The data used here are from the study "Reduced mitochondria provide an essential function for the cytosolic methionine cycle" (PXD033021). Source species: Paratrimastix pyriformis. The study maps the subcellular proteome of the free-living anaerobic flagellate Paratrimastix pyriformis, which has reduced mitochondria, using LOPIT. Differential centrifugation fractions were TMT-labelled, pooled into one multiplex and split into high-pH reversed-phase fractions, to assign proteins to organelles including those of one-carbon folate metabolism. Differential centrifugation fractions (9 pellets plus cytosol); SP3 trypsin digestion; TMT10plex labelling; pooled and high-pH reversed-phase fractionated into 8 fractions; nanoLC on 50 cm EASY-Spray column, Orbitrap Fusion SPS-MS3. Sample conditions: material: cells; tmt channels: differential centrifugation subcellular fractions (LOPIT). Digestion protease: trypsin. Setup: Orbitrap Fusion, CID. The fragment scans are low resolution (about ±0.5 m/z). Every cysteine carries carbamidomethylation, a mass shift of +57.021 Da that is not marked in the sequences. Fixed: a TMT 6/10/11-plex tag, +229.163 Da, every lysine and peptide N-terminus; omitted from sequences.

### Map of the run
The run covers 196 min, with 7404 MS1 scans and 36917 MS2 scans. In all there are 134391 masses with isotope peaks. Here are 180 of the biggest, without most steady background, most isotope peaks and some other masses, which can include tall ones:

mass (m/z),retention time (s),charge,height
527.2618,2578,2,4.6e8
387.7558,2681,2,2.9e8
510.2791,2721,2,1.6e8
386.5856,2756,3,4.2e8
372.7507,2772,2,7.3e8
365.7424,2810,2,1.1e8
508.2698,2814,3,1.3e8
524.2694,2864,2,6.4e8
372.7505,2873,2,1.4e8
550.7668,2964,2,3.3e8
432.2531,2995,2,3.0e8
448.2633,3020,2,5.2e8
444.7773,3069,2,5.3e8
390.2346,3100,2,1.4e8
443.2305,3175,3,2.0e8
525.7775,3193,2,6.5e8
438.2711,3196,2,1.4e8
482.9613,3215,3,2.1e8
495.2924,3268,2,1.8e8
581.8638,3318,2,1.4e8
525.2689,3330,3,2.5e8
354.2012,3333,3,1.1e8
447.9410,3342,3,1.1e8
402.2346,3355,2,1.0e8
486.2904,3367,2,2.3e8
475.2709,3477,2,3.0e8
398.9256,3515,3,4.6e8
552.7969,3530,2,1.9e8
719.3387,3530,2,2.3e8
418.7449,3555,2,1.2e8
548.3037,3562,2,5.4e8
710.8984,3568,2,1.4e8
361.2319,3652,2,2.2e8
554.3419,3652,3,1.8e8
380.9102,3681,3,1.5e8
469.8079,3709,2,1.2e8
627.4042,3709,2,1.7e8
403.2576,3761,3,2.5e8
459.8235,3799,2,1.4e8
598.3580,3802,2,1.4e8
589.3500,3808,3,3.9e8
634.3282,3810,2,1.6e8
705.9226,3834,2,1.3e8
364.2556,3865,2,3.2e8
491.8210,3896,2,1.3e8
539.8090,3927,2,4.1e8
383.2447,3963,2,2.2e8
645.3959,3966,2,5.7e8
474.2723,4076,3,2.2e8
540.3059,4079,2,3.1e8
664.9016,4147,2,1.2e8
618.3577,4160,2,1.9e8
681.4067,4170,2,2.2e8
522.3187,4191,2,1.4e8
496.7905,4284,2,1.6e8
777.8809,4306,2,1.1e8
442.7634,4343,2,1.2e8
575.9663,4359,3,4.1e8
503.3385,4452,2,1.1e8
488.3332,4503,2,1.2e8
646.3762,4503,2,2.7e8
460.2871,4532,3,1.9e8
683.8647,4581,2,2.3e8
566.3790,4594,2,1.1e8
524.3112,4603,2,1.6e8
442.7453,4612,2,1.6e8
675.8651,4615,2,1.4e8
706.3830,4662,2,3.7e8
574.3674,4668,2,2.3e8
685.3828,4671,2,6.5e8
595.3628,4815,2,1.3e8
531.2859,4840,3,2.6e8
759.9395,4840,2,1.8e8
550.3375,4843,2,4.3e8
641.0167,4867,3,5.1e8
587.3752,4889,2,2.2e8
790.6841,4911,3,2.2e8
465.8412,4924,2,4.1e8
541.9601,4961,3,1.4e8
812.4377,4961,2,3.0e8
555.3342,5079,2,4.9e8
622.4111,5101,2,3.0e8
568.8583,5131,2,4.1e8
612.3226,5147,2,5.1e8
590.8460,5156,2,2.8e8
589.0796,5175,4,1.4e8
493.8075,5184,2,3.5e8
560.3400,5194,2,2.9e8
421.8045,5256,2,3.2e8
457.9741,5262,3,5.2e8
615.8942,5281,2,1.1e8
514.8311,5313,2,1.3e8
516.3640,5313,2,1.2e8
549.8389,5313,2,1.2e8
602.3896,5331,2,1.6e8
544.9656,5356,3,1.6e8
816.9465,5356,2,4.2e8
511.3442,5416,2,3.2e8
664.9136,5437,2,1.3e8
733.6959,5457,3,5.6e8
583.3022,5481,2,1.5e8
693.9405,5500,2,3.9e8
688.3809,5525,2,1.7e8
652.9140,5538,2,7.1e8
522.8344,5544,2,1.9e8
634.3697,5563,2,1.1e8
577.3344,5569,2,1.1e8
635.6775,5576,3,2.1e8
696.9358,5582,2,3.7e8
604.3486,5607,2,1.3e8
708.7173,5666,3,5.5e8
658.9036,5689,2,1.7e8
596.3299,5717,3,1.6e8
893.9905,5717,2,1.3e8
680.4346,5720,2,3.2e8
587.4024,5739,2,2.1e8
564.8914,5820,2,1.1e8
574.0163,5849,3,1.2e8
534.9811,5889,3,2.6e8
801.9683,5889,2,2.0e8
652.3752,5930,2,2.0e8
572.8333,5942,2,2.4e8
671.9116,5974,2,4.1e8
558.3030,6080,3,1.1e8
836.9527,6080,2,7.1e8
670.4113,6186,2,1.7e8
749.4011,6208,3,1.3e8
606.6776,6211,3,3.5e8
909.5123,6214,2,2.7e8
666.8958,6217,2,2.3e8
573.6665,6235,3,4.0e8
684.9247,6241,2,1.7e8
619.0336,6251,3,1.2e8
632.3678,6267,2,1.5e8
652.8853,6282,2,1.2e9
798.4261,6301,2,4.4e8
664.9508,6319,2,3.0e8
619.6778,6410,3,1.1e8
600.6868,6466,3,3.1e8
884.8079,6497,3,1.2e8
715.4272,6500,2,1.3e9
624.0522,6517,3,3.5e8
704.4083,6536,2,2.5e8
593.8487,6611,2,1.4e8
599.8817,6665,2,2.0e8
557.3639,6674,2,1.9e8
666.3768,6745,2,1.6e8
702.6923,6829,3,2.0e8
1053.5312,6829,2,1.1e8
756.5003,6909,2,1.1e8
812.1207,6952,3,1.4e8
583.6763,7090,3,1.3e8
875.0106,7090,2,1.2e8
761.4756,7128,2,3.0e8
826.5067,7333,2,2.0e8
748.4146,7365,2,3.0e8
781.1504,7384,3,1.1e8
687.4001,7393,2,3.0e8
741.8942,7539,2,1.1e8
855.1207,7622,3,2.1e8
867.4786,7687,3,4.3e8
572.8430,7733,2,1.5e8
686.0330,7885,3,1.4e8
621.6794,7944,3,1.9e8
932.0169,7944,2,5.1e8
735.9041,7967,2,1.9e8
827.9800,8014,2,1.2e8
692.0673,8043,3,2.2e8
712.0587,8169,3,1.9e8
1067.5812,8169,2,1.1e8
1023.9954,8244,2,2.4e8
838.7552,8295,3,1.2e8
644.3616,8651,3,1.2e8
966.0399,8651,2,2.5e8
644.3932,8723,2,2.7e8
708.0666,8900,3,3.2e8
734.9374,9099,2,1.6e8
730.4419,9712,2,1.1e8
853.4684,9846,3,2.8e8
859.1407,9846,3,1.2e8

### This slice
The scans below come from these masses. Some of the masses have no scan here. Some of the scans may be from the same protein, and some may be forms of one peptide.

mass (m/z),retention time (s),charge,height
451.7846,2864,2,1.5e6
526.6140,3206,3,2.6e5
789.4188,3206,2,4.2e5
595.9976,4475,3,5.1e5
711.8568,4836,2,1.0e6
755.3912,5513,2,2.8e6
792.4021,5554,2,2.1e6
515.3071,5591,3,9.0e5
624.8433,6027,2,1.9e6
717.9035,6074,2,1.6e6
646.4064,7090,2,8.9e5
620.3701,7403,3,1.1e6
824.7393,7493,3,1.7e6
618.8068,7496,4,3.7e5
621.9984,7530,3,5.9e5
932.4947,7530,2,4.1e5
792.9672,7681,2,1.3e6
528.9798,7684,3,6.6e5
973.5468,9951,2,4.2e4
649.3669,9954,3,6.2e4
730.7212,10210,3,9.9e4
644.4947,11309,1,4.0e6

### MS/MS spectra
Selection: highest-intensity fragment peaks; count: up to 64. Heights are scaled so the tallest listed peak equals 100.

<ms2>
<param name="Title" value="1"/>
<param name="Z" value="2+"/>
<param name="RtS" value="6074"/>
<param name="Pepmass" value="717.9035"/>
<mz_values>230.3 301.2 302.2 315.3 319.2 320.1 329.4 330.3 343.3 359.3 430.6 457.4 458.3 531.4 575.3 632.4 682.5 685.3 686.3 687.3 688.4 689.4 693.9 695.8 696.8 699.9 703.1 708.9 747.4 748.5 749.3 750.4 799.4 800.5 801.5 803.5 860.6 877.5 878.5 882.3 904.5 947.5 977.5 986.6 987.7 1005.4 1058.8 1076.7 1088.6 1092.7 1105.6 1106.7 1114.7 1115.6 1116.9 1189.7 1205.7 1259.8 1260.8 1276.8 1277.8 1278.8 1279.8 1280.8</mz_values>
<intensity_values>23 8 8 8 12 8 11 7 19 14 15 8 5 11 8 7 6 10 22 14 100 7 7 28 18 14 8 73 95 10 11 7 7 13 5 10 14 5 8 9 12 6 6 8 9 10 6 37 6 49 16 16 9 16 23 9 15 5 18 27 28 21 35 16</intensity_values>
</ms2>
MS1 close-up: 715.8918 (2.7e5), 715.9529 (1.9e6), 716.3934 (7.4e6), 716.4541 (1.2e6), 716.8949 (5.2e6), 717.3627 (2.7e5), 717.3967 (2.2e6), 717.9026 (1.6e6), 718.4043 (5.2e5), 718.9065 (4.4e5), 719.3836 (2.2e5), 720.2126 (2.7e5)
Annotated peaks: 359.3 is y3 +IAR, 575.3 is y5 +SE, 688.4 is y6 +L, 803.5 is y7 +D, 904.5 is y8 +T, 1005.4 is y9 +T, 1092.7 is y10 +S, 343.3 is b1 +L, 430.6 is b2 +S, 531.4 is b3 +T, 632.4 is b4 +T, 747.4 is b5 +D, 860.6 is b6 +L, 947.5 is b7 +S, 1076.7 is b8 +E, 1189.7 is b9 +I, 1260.8 is b10 +A, 987.7 is y9-H2O, 1058.8 is b8-H2O, 315.3 is a1, 708.9 is prec-H2O^2, 689.4 is y6+i, 748.5 is b5+i
Leading candidate: LSTTDLSEIAR (99%)

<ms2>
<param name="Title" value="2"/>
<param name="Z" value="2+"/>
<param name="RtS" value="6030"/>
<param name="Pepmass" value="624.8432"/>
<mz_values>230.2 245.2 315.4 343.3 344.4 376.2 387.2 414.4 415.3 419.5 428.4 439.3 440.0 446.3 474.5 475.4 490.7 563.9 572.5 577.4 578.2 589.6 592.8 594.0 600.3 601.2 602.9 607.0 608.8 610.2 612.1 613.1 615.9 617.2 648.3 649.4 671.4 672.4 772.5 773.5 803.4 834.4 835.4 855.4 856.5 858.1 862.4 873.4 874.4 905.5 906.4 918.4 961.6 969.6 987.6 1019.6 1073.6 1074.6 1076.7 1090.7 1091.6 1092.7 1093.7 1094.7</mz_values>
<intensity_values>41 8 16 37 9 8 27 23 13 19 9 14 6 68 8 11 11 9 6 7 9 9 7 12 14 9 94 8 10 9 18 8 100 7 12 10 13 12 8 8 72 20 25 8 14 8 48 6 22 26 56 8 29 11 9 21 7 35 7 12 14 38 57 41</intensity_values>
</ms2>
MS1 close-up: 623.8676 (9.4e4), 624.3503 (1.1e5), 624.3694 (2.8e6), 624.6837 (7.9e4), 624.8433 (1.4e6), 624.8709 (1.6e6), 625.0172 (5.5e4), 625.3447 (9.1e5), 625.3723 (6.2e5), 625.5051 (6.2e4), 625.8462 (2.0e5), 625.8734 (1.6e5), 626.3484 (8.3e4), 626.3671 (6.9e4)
Annotated peaks: 387.2 is y3 +VIR, 803.4 is y6 +WTE, 918.4 is y7 +D, 446.3 is b2 +TD, 862.4 is b5 +WTE, 961.6 is b6 +V, 1074.6 is b7 +I, 615.9 is prec-H2O^2
Leading candidate: TDWTEVIR (99%)

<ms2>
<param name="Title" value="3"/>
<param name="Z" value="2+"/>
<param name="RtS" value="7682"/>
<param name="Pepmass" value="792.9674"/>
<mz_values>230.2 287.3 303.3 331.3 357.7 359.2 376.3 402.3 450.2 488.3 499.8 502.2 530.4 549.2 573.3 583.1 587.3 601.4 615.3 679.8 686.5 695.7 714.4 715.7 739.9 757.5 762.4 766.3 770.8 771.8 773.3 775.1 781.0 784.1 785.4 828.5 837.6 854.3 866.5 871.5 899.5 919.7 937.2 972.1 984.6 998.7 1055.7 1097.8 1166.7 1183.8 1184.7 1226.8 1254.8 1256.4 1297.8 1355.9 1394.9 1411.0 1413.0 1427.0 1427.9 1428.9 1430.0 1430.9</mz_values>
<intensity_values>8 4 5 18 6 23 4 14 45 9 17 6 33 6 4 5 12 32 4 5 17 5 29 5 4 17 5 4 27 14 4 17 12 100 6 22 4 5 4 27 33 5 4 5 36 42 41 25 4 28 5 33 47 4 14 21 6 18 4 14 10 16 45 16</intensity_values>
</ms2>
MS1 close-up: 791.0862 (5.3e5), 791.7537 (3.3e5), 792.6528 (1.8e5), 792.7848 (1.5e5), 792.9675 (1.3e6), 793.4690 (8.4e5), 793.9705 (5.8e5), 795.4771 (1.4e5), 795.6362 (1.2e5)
Annotated peaks: 359.2 is y3 +ALR, 488.3 is y4 +E, 587.3 is y5 +V, 686.5 is y6 +V, 757.5 is y7 +A, 871.5 is y8 +N, 984.6 is y9 +L, 1055.7 is y10 +A, 1183.8 is y11 +Q, 1254.8 is y12 +A, 331.3 is b1 +T, 402.3 is b2 +A, 530.4 is b3 +Q, 601.4 is b4 +A, 714.4 is b5 +L, 828.5 is b6 +N, 899.5 is b7 +A, 998.7 is b8 +V, 1097.8 is b9 +V, 1226.8 is b10 +E, 1297.8 is b11 +A, 1411.0 is b12 +L, 1166.7 is y11-NH3, 303.3 is a1, 502.2 is a3, 573.3 is a4, 784.1 is prec-H2O^2, 1184.7 is y11+i
Leading candidate: TAQALNAVVEALR (99%)

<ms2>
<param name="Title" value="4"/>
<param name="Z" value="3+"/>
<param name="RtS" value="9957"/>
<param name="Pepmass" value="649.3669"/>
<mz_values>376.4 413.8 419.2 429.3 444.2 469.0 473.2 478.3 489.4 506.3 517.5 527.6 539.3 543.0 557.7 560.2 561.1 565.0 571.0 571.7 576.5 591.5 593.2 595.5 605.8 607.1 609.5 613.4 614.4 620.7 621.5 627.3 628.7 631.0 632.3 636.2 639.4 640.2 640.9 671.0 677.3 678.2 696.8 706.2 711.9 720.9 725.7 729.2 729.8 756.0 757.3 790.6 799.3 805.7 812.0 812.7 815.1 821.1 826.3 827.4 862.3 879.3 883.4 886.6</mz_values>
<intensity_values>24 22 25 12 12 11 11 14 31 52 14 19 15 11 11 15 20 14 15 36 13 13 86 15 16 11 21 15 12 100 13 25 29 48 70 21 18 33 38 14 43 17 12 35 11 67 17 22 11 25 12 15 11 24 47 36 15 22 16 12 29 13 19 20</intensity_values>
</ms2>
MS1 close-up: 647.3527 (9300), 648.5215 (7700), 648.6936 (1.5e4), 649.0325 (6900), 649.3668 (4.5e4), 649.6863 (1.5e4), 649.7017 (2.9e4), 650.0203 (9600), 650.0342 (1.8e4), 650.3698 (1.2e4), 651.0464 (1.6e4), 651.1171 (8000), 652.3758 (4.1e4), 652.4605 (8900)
Annotated peaks: 419.2 is y3 +IMR, 506.3 is y4 +S, 593.2 is y5 +S, 706.2 is y6 +L, 640.2 is b4, 826.3 is b6 +DA, 543.0 is b8^2 +EE, 571.7 is b9^2 +G, 620.7 is b10^2 +V, 677.3 is b11^2 +L, 720.9 is b12^2 +S, 821.1 is b14^2 +SI, 886.6 is b15^2 +M, 812.0 is b14-H2O^2
Leading candidate: AILIDAEEGVLSSIMR (99%)

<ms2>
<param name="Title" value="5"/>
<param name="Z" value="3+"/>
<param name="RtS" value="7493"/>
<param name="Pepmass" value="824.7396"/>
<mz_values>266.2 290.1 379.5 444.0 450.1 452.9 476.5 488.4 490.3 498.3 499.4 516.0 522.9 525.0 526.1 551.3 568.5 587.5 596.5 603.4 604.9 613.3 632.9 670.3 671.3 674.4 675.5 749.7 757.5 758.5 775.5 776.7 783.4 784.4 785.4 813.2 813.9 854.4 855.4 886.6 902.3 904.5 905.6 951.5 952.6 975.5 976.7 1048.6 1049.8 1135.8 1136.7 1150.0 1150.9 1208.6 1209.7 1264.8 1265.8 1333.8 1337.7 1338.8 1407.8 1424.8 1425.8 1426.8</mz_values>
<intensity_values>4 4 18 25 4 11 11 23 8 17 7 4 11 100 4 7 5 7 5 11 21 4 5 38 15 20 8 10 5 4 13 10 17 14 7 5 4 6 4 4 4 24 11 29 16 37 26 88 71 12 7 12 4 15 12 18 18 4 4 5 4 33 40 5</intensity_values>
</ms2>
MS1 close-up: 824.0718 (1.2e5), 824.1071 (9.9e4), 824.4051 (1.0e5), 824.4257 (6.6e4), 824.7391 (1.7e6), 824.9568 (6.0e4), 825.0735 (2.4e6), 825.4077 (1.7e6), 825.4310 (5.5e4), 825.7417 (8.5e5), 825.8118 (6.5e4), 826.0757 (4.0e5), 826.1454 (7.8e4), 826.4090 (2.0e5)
Annotated peaks: 498.3 is y3 +WHR, 613.3 is y4 +D, 670.3 is y5 +G, 783.4 is y6 +I, 854.4 is y7 +A, 951.5 is y8 +P, 476.5 is y8^2, 525.0 is y9^2 +P, 1208.6 is y10 +C, 604.9 is y10^2, 1337.7 is y11 +E, 749.7 is y12^2 +C, 490.3 is b2 +FL, 603.4 is b3 +L, 674.4 is b4 +A, 775.5 is b5 +T, 904.5 is b6 +E, 452.9 is b6^2, 975.5 is b7 +A, 488.4 is b7^2, 1264.8 is b9 +CE, 632.9 is b9^2, 1424.8 is b10 +C, 1150.0 is b18^2, 757.5 is b5-H2O, 1048.6 is y18^2 or y9, 499.4 is y3+i, 671.3 is y5+i, 675.5 is b4+i, 855.4 is y7+i, 905.6 is b6+i, 952.6 is y8+i, 1209.7 is y10+i, 1265.8 is b9+i, 1338.8 is y11+i
Leading candidate: FLLATEACECPPAIGDWHR (99%)

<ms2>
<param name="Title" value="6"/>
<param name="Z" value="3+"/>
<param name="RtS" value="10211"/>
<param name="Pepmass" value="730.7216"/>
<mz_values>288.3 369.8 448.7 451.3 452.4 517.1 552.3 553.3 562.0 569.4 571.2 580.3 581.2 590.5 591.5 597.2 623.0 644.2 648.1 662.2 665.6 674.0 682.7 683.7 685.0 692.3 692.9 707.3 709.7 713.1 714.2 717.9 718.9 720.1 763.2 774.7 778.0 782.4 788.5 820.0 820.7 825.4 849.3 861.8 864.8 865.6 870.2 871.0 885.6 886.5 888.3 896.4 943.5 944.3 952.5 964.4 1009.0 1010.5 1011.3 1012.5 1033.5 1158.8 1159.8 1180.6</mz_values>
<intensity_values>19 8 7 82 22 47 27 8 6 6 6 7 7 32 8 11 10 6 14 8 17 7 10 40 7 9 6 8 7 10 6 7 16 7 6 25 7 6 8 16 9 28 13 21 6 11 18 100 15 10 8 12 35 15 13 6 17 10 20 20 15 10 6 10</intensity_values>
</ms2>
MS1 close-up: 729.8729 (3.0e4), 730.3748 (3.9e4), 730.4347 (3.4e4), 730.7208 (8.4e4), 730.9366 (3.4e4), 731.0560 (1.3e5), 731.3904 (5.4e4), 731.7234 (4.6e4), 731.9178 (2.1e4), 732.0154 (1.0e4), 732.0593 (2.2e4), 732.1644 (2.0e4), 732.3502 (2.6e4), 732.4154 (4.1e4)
Annotated peaks: 288.3 is y2 +LR, 451.3 is y3 +Y, 552.3 is y4 +T, 825.4 is y6 +CL, 896.4 is y7 +A, 717.9 is y11^2, 885.6 is b7, 517.1 is b8^2 +F, 590.5 is b9^2 +F, 648.1 is b10^2 +D, 683.7 is b11^2 +A, 820.0 is b13^2 +CL, 452.4 is y3+i, 553.3 is y4+i, 886.5 is b7+i
Leading candidate: LTALGAEFFDACLTYLR (99%)

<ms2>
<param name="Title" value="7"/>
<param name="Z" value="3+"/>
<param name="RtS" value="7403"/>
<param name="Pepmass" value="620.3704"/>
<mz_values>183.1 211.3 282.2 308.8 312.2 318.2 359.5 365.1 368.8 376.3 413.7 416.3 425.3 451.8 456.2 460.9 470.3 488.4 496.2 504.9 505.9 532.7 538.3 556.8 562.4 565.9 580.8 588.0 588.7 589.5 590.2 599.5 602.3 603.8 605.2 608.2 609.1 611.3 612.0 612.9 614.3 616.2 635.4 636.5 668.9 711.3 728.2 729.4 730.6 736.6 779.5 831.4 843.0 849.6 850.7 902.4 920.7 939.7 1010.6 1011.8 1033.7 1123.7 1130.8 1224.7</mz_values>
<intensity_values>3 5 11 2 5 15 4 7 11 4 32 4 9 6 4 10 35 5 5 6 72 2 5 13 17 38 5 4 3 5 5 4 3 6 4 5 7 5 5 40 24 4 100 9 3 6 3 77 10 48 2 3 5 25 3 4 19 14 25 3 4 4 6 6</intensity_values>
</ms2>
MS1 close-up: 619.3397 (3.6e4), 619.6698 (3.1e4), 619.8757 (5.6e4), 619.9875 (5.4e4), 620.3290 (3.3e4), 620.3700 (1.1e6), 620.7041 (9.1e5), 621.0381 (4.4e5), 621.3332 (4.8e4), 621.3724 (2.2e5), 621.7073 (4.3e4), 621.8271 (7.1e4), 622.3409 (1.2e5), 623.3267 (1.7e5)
Annotated peaks: 312.2 is y2 +HR, 425.3 is y3 +L, 538.3 is y4 +L, 635.4 is y5 +P, 318.2 is y5^2, 736.6 is y6 +T, 368.8 is y6^2, 849.6 is y7 +L, 920.7 is y8 +A, 460.9 is y8^2, 1033.7 is y9 +L, 1130.8 is y10 +P, 565.9 is y10^2, 488.4 is b2 +EE, 616.2 is b3 +Q, 729.4 is b4 +L, 413.7 is b5^2 +P, 939.7 is b6 +L, 1010.6 is b7 +A, 505.9 is b7^2, 1123.7 is b8 +L, 562.4 is b8^2, 1224.7 is b9 +T, 612.9 is b9^2, 843.0 is b13^2, 556.8 is y10-H2O^2, 711.3 is b4-H2O, 603.8 is b9-H2O^2, 470.3 is b2-H2O or b6^2, 636.5 is y5+i, 730.6 is b4+i, 850.7 is y7+i
Leading candidate: EEQLPLALTPLLHR (99%)

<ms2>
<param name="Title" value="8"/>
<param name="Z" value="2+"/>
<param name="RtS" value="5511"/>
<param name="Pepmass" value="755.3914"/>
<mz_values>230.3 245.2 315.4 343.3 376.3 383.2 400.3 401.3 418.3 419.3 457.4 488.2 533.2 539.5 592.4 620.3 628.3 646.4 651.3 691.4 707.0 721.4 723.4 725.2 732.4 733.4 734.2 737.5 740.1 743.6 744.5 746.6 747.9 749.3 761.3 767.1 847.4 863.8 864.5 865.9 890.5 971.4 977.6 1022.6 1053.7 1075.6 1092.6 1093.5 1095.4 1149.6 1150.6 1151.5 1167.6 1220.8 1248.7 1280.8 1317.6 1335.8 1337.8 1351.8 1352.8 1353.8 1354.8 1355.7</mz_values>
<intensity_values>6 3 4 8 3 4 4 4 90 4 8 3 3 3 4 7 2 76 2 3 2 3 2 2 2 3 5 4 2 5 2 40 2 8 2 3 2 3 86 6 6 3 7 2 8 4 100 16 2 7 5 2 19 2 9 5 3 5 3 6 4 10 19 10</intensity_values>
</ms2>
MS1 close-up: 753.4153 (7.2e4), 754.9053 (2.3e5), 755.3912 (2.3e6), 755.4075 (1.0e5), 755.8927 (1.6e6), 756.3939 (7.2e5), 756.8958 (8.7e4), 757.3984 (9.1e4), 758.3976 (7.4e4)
Annotated peaks: 418.3 is y4, 646.4 is y6 +ID, 890.5 is y8 +ED, 1053.7 is y9 +Y, 1167.6 is y10 +N, 343.3 is b1 +L, 457.4 is b2 +N, 620.3 is b3 +Y, 749.3 is b4 +E, 864.5 is b5 +D, 977.6 is b6 +I, 1092.6 is b7 +D, 1248.7 is b9 +GV, 1335.8 is b10 +S, 245.2 is y2-NH3, 400.3 is y4-H2O, 401.3 is y4-NH3, 732.4 is b4-NH3, 847.4 is b5-NH3, 1075.6 is b7-NH3, 1317.6 is b10-H2O, 315.4 is a1, 592.4 is a3, 721.4 is a4, 746.6 is prec-H2O^2, 419.3 is y4+i, 1093.5 is b7+i
Leading candidate: LNYEDIDGVSR (99%)

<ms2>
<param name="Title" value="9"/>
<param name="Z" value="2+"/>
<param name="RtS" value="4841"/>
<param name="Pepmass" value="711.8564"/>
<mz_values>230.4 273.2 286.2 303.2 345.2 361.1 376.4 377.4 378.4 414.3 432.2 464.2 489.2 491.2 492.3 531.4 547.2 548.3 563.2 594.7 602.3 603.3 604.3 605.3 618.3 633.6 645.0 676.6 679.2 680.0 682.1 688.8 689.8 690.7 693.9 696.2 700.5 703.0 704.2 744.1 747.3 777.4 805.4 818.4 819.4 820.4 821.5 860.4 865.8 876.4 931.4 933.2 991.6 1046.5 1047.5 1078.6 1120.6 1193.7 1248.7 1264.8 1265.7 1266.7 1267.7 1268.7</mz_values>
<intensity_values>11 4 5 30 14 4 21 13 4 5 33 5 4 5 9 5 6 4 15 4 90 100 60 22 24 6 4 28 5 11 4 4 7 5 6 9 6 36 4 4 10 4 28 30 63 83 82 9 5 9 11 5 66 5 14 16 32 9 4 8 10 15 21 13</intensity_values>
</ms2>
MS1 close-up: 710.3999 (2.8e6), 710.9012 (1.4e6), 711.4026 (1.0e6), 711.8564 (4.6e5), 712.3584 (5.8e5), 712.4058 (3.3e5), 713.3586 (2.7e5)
Annotated peaks: 303.2 is y2 +QR, 432.2 is y3 +E, 547.2 is y4 +D, 618.3 is y5 +A, 747.3 is y6 +E, 860.4 is y7 +L, 931.4 is y8 +A, 1078.6 is y9 +F, 345.2 is b1 +D, 492.3 is b2 +F, 563.2 is b3 +A, 676.6 is b4 +L, 805.4 is b5 +E, 876.4 is b6 +A, 991.6 is b7 +D, 1120.6 is b8 +E, 1248.7 is b9 +Q, 286.2 is y2-NH3, 414.3 is y3-H2O, 464.2 is a2, 777.4 is a5, 703.0 is prec-H2O^2
Leading candidate: DFALEADEQR (99%)

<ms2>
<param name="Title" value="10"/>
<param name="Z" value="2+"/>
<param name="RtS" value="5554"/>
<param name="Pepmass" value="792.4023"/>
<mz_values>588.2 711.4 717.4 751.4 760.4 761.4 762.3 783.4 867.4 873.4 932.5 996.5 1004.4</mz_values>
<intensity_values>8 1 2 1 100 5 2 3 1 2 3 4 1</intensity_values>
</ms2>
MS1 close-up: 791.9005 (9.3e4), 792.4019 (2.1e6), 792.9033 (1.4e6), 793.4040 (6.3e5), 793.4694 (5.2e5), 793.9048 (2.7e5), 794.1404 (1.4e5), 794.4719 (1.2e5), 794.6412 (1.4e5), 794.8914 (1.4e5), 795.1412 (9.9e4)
Annotated peaks: 711.4 is y4, 996.5 is y7 +EGV, 588.2 is b3 +GWD, 717.4 is b4 +E, 873.4 is b6 +GV, 1004.4 is b7 +M, 783.4 is prec-H2O^2
Leading candidate: GWDEGVMGM[Oxidation]K (80%) / GWDEGVM[Oxidation]GMK (10%)

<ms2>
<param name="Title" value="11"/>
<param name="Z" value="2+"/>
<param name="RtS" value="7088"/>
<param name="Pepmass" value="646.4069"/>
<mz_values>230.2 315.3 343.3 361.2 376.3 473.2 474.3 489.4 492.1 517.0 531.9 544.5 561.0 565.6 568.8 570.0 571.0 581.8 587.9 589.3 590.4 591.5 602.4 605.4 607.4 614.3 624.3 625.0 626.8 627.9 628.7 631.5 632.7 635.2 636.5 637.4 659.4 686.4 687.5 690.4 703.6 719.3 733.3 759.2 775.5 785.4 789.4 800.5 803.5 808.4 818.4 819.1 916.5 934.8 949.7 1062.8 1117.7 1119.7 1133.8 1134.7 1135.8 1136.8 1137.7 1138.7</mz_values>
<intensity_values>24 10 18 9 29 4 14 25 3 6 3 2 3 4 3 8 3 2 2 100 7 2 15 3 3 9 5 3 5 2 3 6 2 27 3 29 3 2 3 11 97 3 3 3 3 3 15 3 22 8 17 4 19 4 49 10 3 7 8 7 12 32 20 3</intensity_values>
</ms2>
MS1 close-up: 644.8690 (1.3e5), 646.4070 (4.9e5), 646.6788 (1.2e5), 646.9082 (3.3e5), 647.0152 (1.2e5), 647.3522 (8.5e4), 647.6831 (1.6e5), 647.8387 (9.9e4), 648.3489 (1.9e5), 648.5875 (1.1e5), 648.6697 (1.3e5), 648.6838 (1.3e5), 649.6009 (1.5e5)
Annotated peaks: 376.3 is y1 +K, 489.4 is y2 +L, 602.4 is y3 +L, 703.6 is y4 +T, 818.4 is y5 +D, 949.7 is y6 +M, 343.3 is b1 +I, 474.3 is b2 +M, 589.3 is b3 +D, 690.4 is b4 +T, 803.5 is b5 +L, 916.5 is b6 +L, 800.5 is y5-H2O, 785.4 is b5-H2O, 315.3 is a1, 775.5 is a5, 637.4 is prec-H2O^2, 590.4 is b3+i
Leading candidate: IMDTLLK (99%)

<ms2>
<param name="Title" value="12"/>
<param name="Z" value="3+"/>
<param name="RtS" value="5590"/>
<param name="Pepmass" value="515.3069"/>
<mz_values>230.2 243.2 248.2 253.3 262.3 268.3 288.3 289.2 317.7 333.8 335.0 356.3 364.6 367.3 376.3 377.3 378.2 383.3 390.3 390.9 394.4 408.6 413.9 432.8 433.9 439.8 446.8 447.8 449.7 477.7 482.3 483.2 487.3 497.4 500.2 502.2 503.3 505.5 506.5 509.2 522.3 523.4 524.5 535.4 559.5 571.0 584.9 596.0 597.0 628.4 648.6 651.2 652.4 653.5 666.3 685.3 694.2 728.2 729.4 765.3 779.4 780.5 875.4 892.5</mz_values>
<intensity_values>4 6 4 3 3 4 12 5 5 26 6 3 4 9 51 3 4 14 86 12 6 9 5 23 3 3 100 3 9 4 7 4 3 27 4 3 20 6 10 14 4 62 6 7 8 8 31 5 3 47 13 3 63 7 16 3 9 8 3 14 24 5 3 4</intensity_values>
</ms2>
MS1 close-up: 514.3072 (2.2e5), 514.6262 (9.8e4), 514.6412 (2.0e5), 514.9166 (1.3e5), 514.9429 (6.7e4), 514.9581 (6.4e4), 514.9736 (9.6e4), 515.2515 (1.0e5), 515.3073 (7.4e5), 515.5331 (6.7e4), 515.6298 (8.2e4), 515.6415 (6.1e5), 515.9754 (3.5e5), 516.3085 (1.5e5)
Annotated peaks: 376.3 is y1 +K, 523.4 is y2 +F, 779.4 is y4 +QQ, 390.3 is y4^2, 892.5 is y5 +L, 446.8 is y5^2, 652.4 is b3 +FQF, 765.3 is b4 +L, 383.3 is b4^2, 524.5 is y2+i, 653.5 is b3+i, 780.5 is y4+i
Leading candidate: FQFLQQFK (99%)

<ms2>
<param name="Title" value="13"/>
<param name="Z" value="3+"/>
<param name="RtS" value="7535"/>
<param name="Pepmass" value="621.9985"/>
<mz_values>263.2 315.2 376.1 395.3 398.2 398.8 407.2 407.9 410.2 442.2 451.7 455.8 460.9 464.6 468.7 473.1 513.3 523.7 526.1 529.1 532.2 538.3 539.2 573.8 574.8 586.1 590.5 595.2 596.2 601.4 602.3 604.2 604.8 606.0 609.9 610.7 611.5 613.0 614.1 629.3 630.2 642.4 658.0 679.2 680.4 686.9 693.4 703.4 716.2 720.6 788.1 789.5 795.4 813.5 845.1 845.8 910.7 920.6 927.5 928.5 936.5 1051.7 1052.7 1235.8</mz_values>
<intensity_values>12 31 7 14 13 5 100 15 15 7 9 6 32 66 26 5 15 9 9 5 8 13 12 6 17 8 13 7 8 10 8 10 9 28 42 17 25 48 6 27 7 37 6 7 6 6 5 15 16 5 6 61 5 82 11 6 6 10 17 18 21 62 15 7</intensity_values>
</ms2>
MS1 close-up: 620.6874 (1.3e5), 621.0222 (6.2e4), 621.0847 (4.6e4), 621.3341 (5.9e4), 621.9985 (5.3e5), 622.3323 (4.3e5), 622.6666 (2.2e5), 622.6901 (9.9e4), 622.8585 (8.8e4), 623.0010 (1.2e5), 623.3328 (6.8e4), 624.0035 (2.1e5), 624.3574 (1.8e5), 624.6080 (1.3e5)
Annotated peaks: 460.9 is y4, 532.2 is y5 +A, 629.3 is y6 +P, 315.2 is y6^2, 716.2 is y7 +S, 813.5 is y8 +P, 407.2 is y8^2, 928.5 is y9 +D, 464.6 is y9^2, 538.3 is y10^2 +F, 513.3 is b3 +VAI, 642.4 is b4 +E, 789.5 is b5 +F, 936.5 is b6 +F, 1051.7 is b7 +D, 526.1 is b7^2, 574.8 is b8^2 +P, 1235.8 is b9 +S, 795.4 is y8-H2O, 398.2 is y8-H2O^2, 455.8 is y9-H2O^2, 658.0 is b10-H2O^2, 693.4 is b11-H2O^2, 630.2 is y6+i, 1052.7 is b7+i
Leading candidate: VAIEFFDPSPASQAR (99%)

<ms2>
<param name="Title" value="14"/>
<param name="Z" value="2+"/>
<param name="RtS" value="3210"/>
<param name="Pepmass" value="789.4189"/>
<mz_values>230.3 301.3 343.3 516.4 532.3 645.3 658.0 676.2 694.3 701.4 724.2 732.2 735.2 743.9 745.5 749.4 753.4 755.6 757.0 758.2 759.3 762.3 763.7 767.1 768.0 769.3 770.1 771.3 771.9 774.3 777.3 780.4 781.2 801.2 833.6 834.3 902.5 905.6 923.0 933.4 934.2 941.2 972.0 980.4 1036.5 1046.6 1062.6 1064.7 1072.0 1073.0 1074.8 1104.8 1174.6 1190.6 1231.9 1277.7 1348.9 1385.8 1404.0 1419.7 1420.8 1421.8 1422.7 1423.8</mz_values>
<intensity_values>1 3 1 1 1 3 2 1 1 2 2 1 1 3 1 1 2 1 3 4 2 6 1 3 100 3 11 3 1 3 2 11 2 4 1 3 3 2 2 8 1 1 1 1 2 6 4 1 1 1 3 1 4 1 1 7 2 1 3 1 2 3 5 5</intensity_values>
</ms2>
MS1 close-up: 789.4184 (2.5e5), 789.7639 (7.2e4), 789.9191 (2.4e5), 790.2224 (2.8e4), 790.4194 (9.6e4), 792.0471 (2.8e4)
Annotated peaks: 645.3 is y5, 902.5 is y8 +TGV, 1062.6 is y9 +C, 1277.7 is y11 +SQ, 301.3 is b1 +A, 834.3 is b6, 933.4 is b7 +V, 1046.6 is b8 +L, 1174.6 is b9 +Q, 780.4 is prec-H2O^2
Leading candidate: ASQCTGVLQTQR (99%)

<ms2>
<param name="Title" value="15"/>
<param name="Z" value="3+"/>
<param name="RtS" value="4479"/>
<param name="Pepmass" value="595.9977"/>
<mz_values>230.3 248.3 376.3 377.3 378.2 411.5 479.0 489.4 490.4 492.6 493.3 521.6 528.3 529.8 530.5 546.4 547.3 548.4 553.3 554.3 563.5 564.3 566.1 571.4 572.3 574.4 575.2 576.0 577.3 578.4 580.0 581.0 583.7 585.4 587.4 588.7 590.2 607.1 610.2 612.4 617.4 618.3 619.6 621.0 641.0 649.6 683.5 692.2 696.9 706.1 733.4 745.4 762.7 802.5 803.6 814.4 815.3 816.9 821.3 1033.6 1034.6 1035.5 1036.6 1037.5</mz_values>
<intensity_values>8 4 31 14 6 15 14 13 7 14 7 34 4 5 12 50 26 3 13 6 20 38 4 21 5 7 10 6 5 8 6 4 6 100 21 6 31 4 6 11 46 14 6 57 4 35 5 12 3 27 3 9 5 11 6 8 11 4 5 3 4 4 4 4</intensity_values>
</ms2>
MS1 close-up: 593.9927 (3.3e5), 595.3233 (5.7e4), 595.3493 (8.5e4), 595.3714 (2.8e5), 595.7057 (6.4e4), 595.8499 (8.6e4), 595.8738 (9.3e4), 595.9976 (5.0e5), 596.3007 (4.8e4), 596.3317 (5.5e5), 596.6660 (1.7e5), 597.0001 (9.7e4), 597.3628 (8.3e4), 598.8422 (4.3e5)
Annotated peaks: 376.3 is y1 +K, 489.4 is y2 +L, 546.4 is y3 +G, 745.4 is y5 +QA, 802.5 is y6 +G, 553.3 is b2 +WH, 610.2 is b3 +G, 821.3 is b5 +PN, 411.5 is b5^2, 492.6 is b6^2 +Y, 521.6 is b7^2 +G, 585.4 is b8^2 +Q, 621.0 is b9^2 +A, 649.6 is b10^2 +G, 706.1 is b11^2 +L, 617.4 is y4 or y10^2, 590.2 is prec-H2O^3, 554.3 is b2+i, 803.6 is y6+i
Leading candidate: WHGPNYGQAGLK (99%)

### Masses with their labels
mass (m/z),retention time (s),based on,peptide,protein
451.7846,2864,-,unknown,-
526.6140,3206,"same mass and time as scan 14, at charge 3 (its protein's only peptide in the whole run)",ASQCTGVLQTQR,Vam6/Vps39-like protein vacuolar protein sorting-associated protein 39 (A0ABQ8ULC7) (rests on one peptide)
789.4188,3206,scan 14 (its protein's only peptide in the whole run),ASQCTGVLQTQR,Vam6/Vps39-like protein vacuolar protein sorting-associated protein 39 (A0ABQ8ULC7) (rests on one peptide)
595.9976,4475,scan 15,WHGPNYGQAGLK,AMP deaminase (A0ABQ8UNI2)
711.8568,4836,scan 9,DFALEADEQR,CCR4-NOT transcription complex subunit 1 (A0ABQ8UNT2)
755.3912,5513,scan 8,LNYEDIDGVSR,CCR4-NOT transcription complex subunit 1 (A0ABQ8UNT2)
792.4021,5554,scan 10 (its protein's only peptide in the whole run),GWDEGVMGM[Oxidation]K (site uncertain),peptidylprolyl isomerase (A0ABQ8UNS6) (rests on one peptide)
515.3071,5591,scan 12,FQFLQQFK,CCR4-NOT transcription complex subunit 1 (A0ABQ8UNT2)
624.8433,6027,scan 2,TDWTEVIR,CCR4-NOT transcription complex subunit 1 (A0ABQ8UNT2)
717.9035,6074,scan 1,LSTTDLSEIAR,AMP deaminase (A0ABQ8UNI2)
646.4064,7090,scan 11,IMDTLLK,CCR4-NOT transcription complex subunit 1 (A0ABQ8UNT2)
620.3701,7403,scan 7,EEQLPLALTPLLHR,CCR4-NOT transcription complex subunit 1 (A0ABQ8UNT2)
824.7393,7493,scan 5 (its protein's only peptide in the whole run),FLLATEACECPPAIGDWHR,O-Glycosyl hydrolase family 30 (A0ABQ8UEG7) (rests on one peptide)
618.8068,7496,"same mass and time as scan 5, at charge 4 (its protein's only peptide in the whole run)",FLLATEACECPPAIGDWHR,O-Glycosyl hydrolase family 30 (A0ABQ8UEG7) (rests on one peptide)
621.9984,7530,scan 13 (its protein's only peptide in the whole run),VAIEFFDPSPASQAR,Mitotic checkpoint protein BUB3.1 (A0ABQ8UUT2) (rests on one peptide)
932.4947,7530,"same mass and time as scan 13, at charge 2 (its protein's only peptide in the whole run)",VAIEFFDPSPASQAR,Mitotic checkpoint protein BUB3.1 (A0ABQ8UUT2) (rests on one peptide)
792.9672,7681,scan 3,TAQALNAVVEALR,CCR4-NOT transcription complex subunit 1 (A0ABQ8UNT2)
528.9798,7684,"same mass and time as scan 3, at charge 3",TAQALNAVVEALR,CCR4-NOT transcription complex subunit 1 (A0ABQ8UNT2)
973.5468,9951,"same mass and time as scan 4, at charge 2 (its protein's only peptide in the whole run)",AILIDAEEGVLSSIMR,Tubulin epsilon chain (A0ABQ8USR3) (rests on one peptide)
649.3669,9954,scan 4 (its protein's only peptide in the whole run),AILIDAEEGVLSSIMR,Tubulin epsilon chain (A0ABQ8USR3) (rests on one peptide)
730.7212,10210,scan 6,LTALGAEFFDACLTYLR,CCR4-NOT transcription complex subunit 1 (A0ABQ8UNT2)
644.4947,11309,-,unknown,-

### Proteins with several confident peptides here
- Scans 1 and 15: 2 peptides of AMP deaminase (PAPYR_3742, A0ABQ8UNI2). These scans cover residues 618-628 and 644-655 of its 737 residues.
- Scans 2, 3, 6, 7, 8, 9, 11 and 12: 8 peptides of CCR4-NOT transcription complex subunit 1 (PAPYR_2662, A0ABQ8UNT2). These scans cover residues 258-271, 388-395, 761-777, 947-959, 1531-1540, 2026-2032, 2086-2093 and 2141-2151 of its 2720 residues.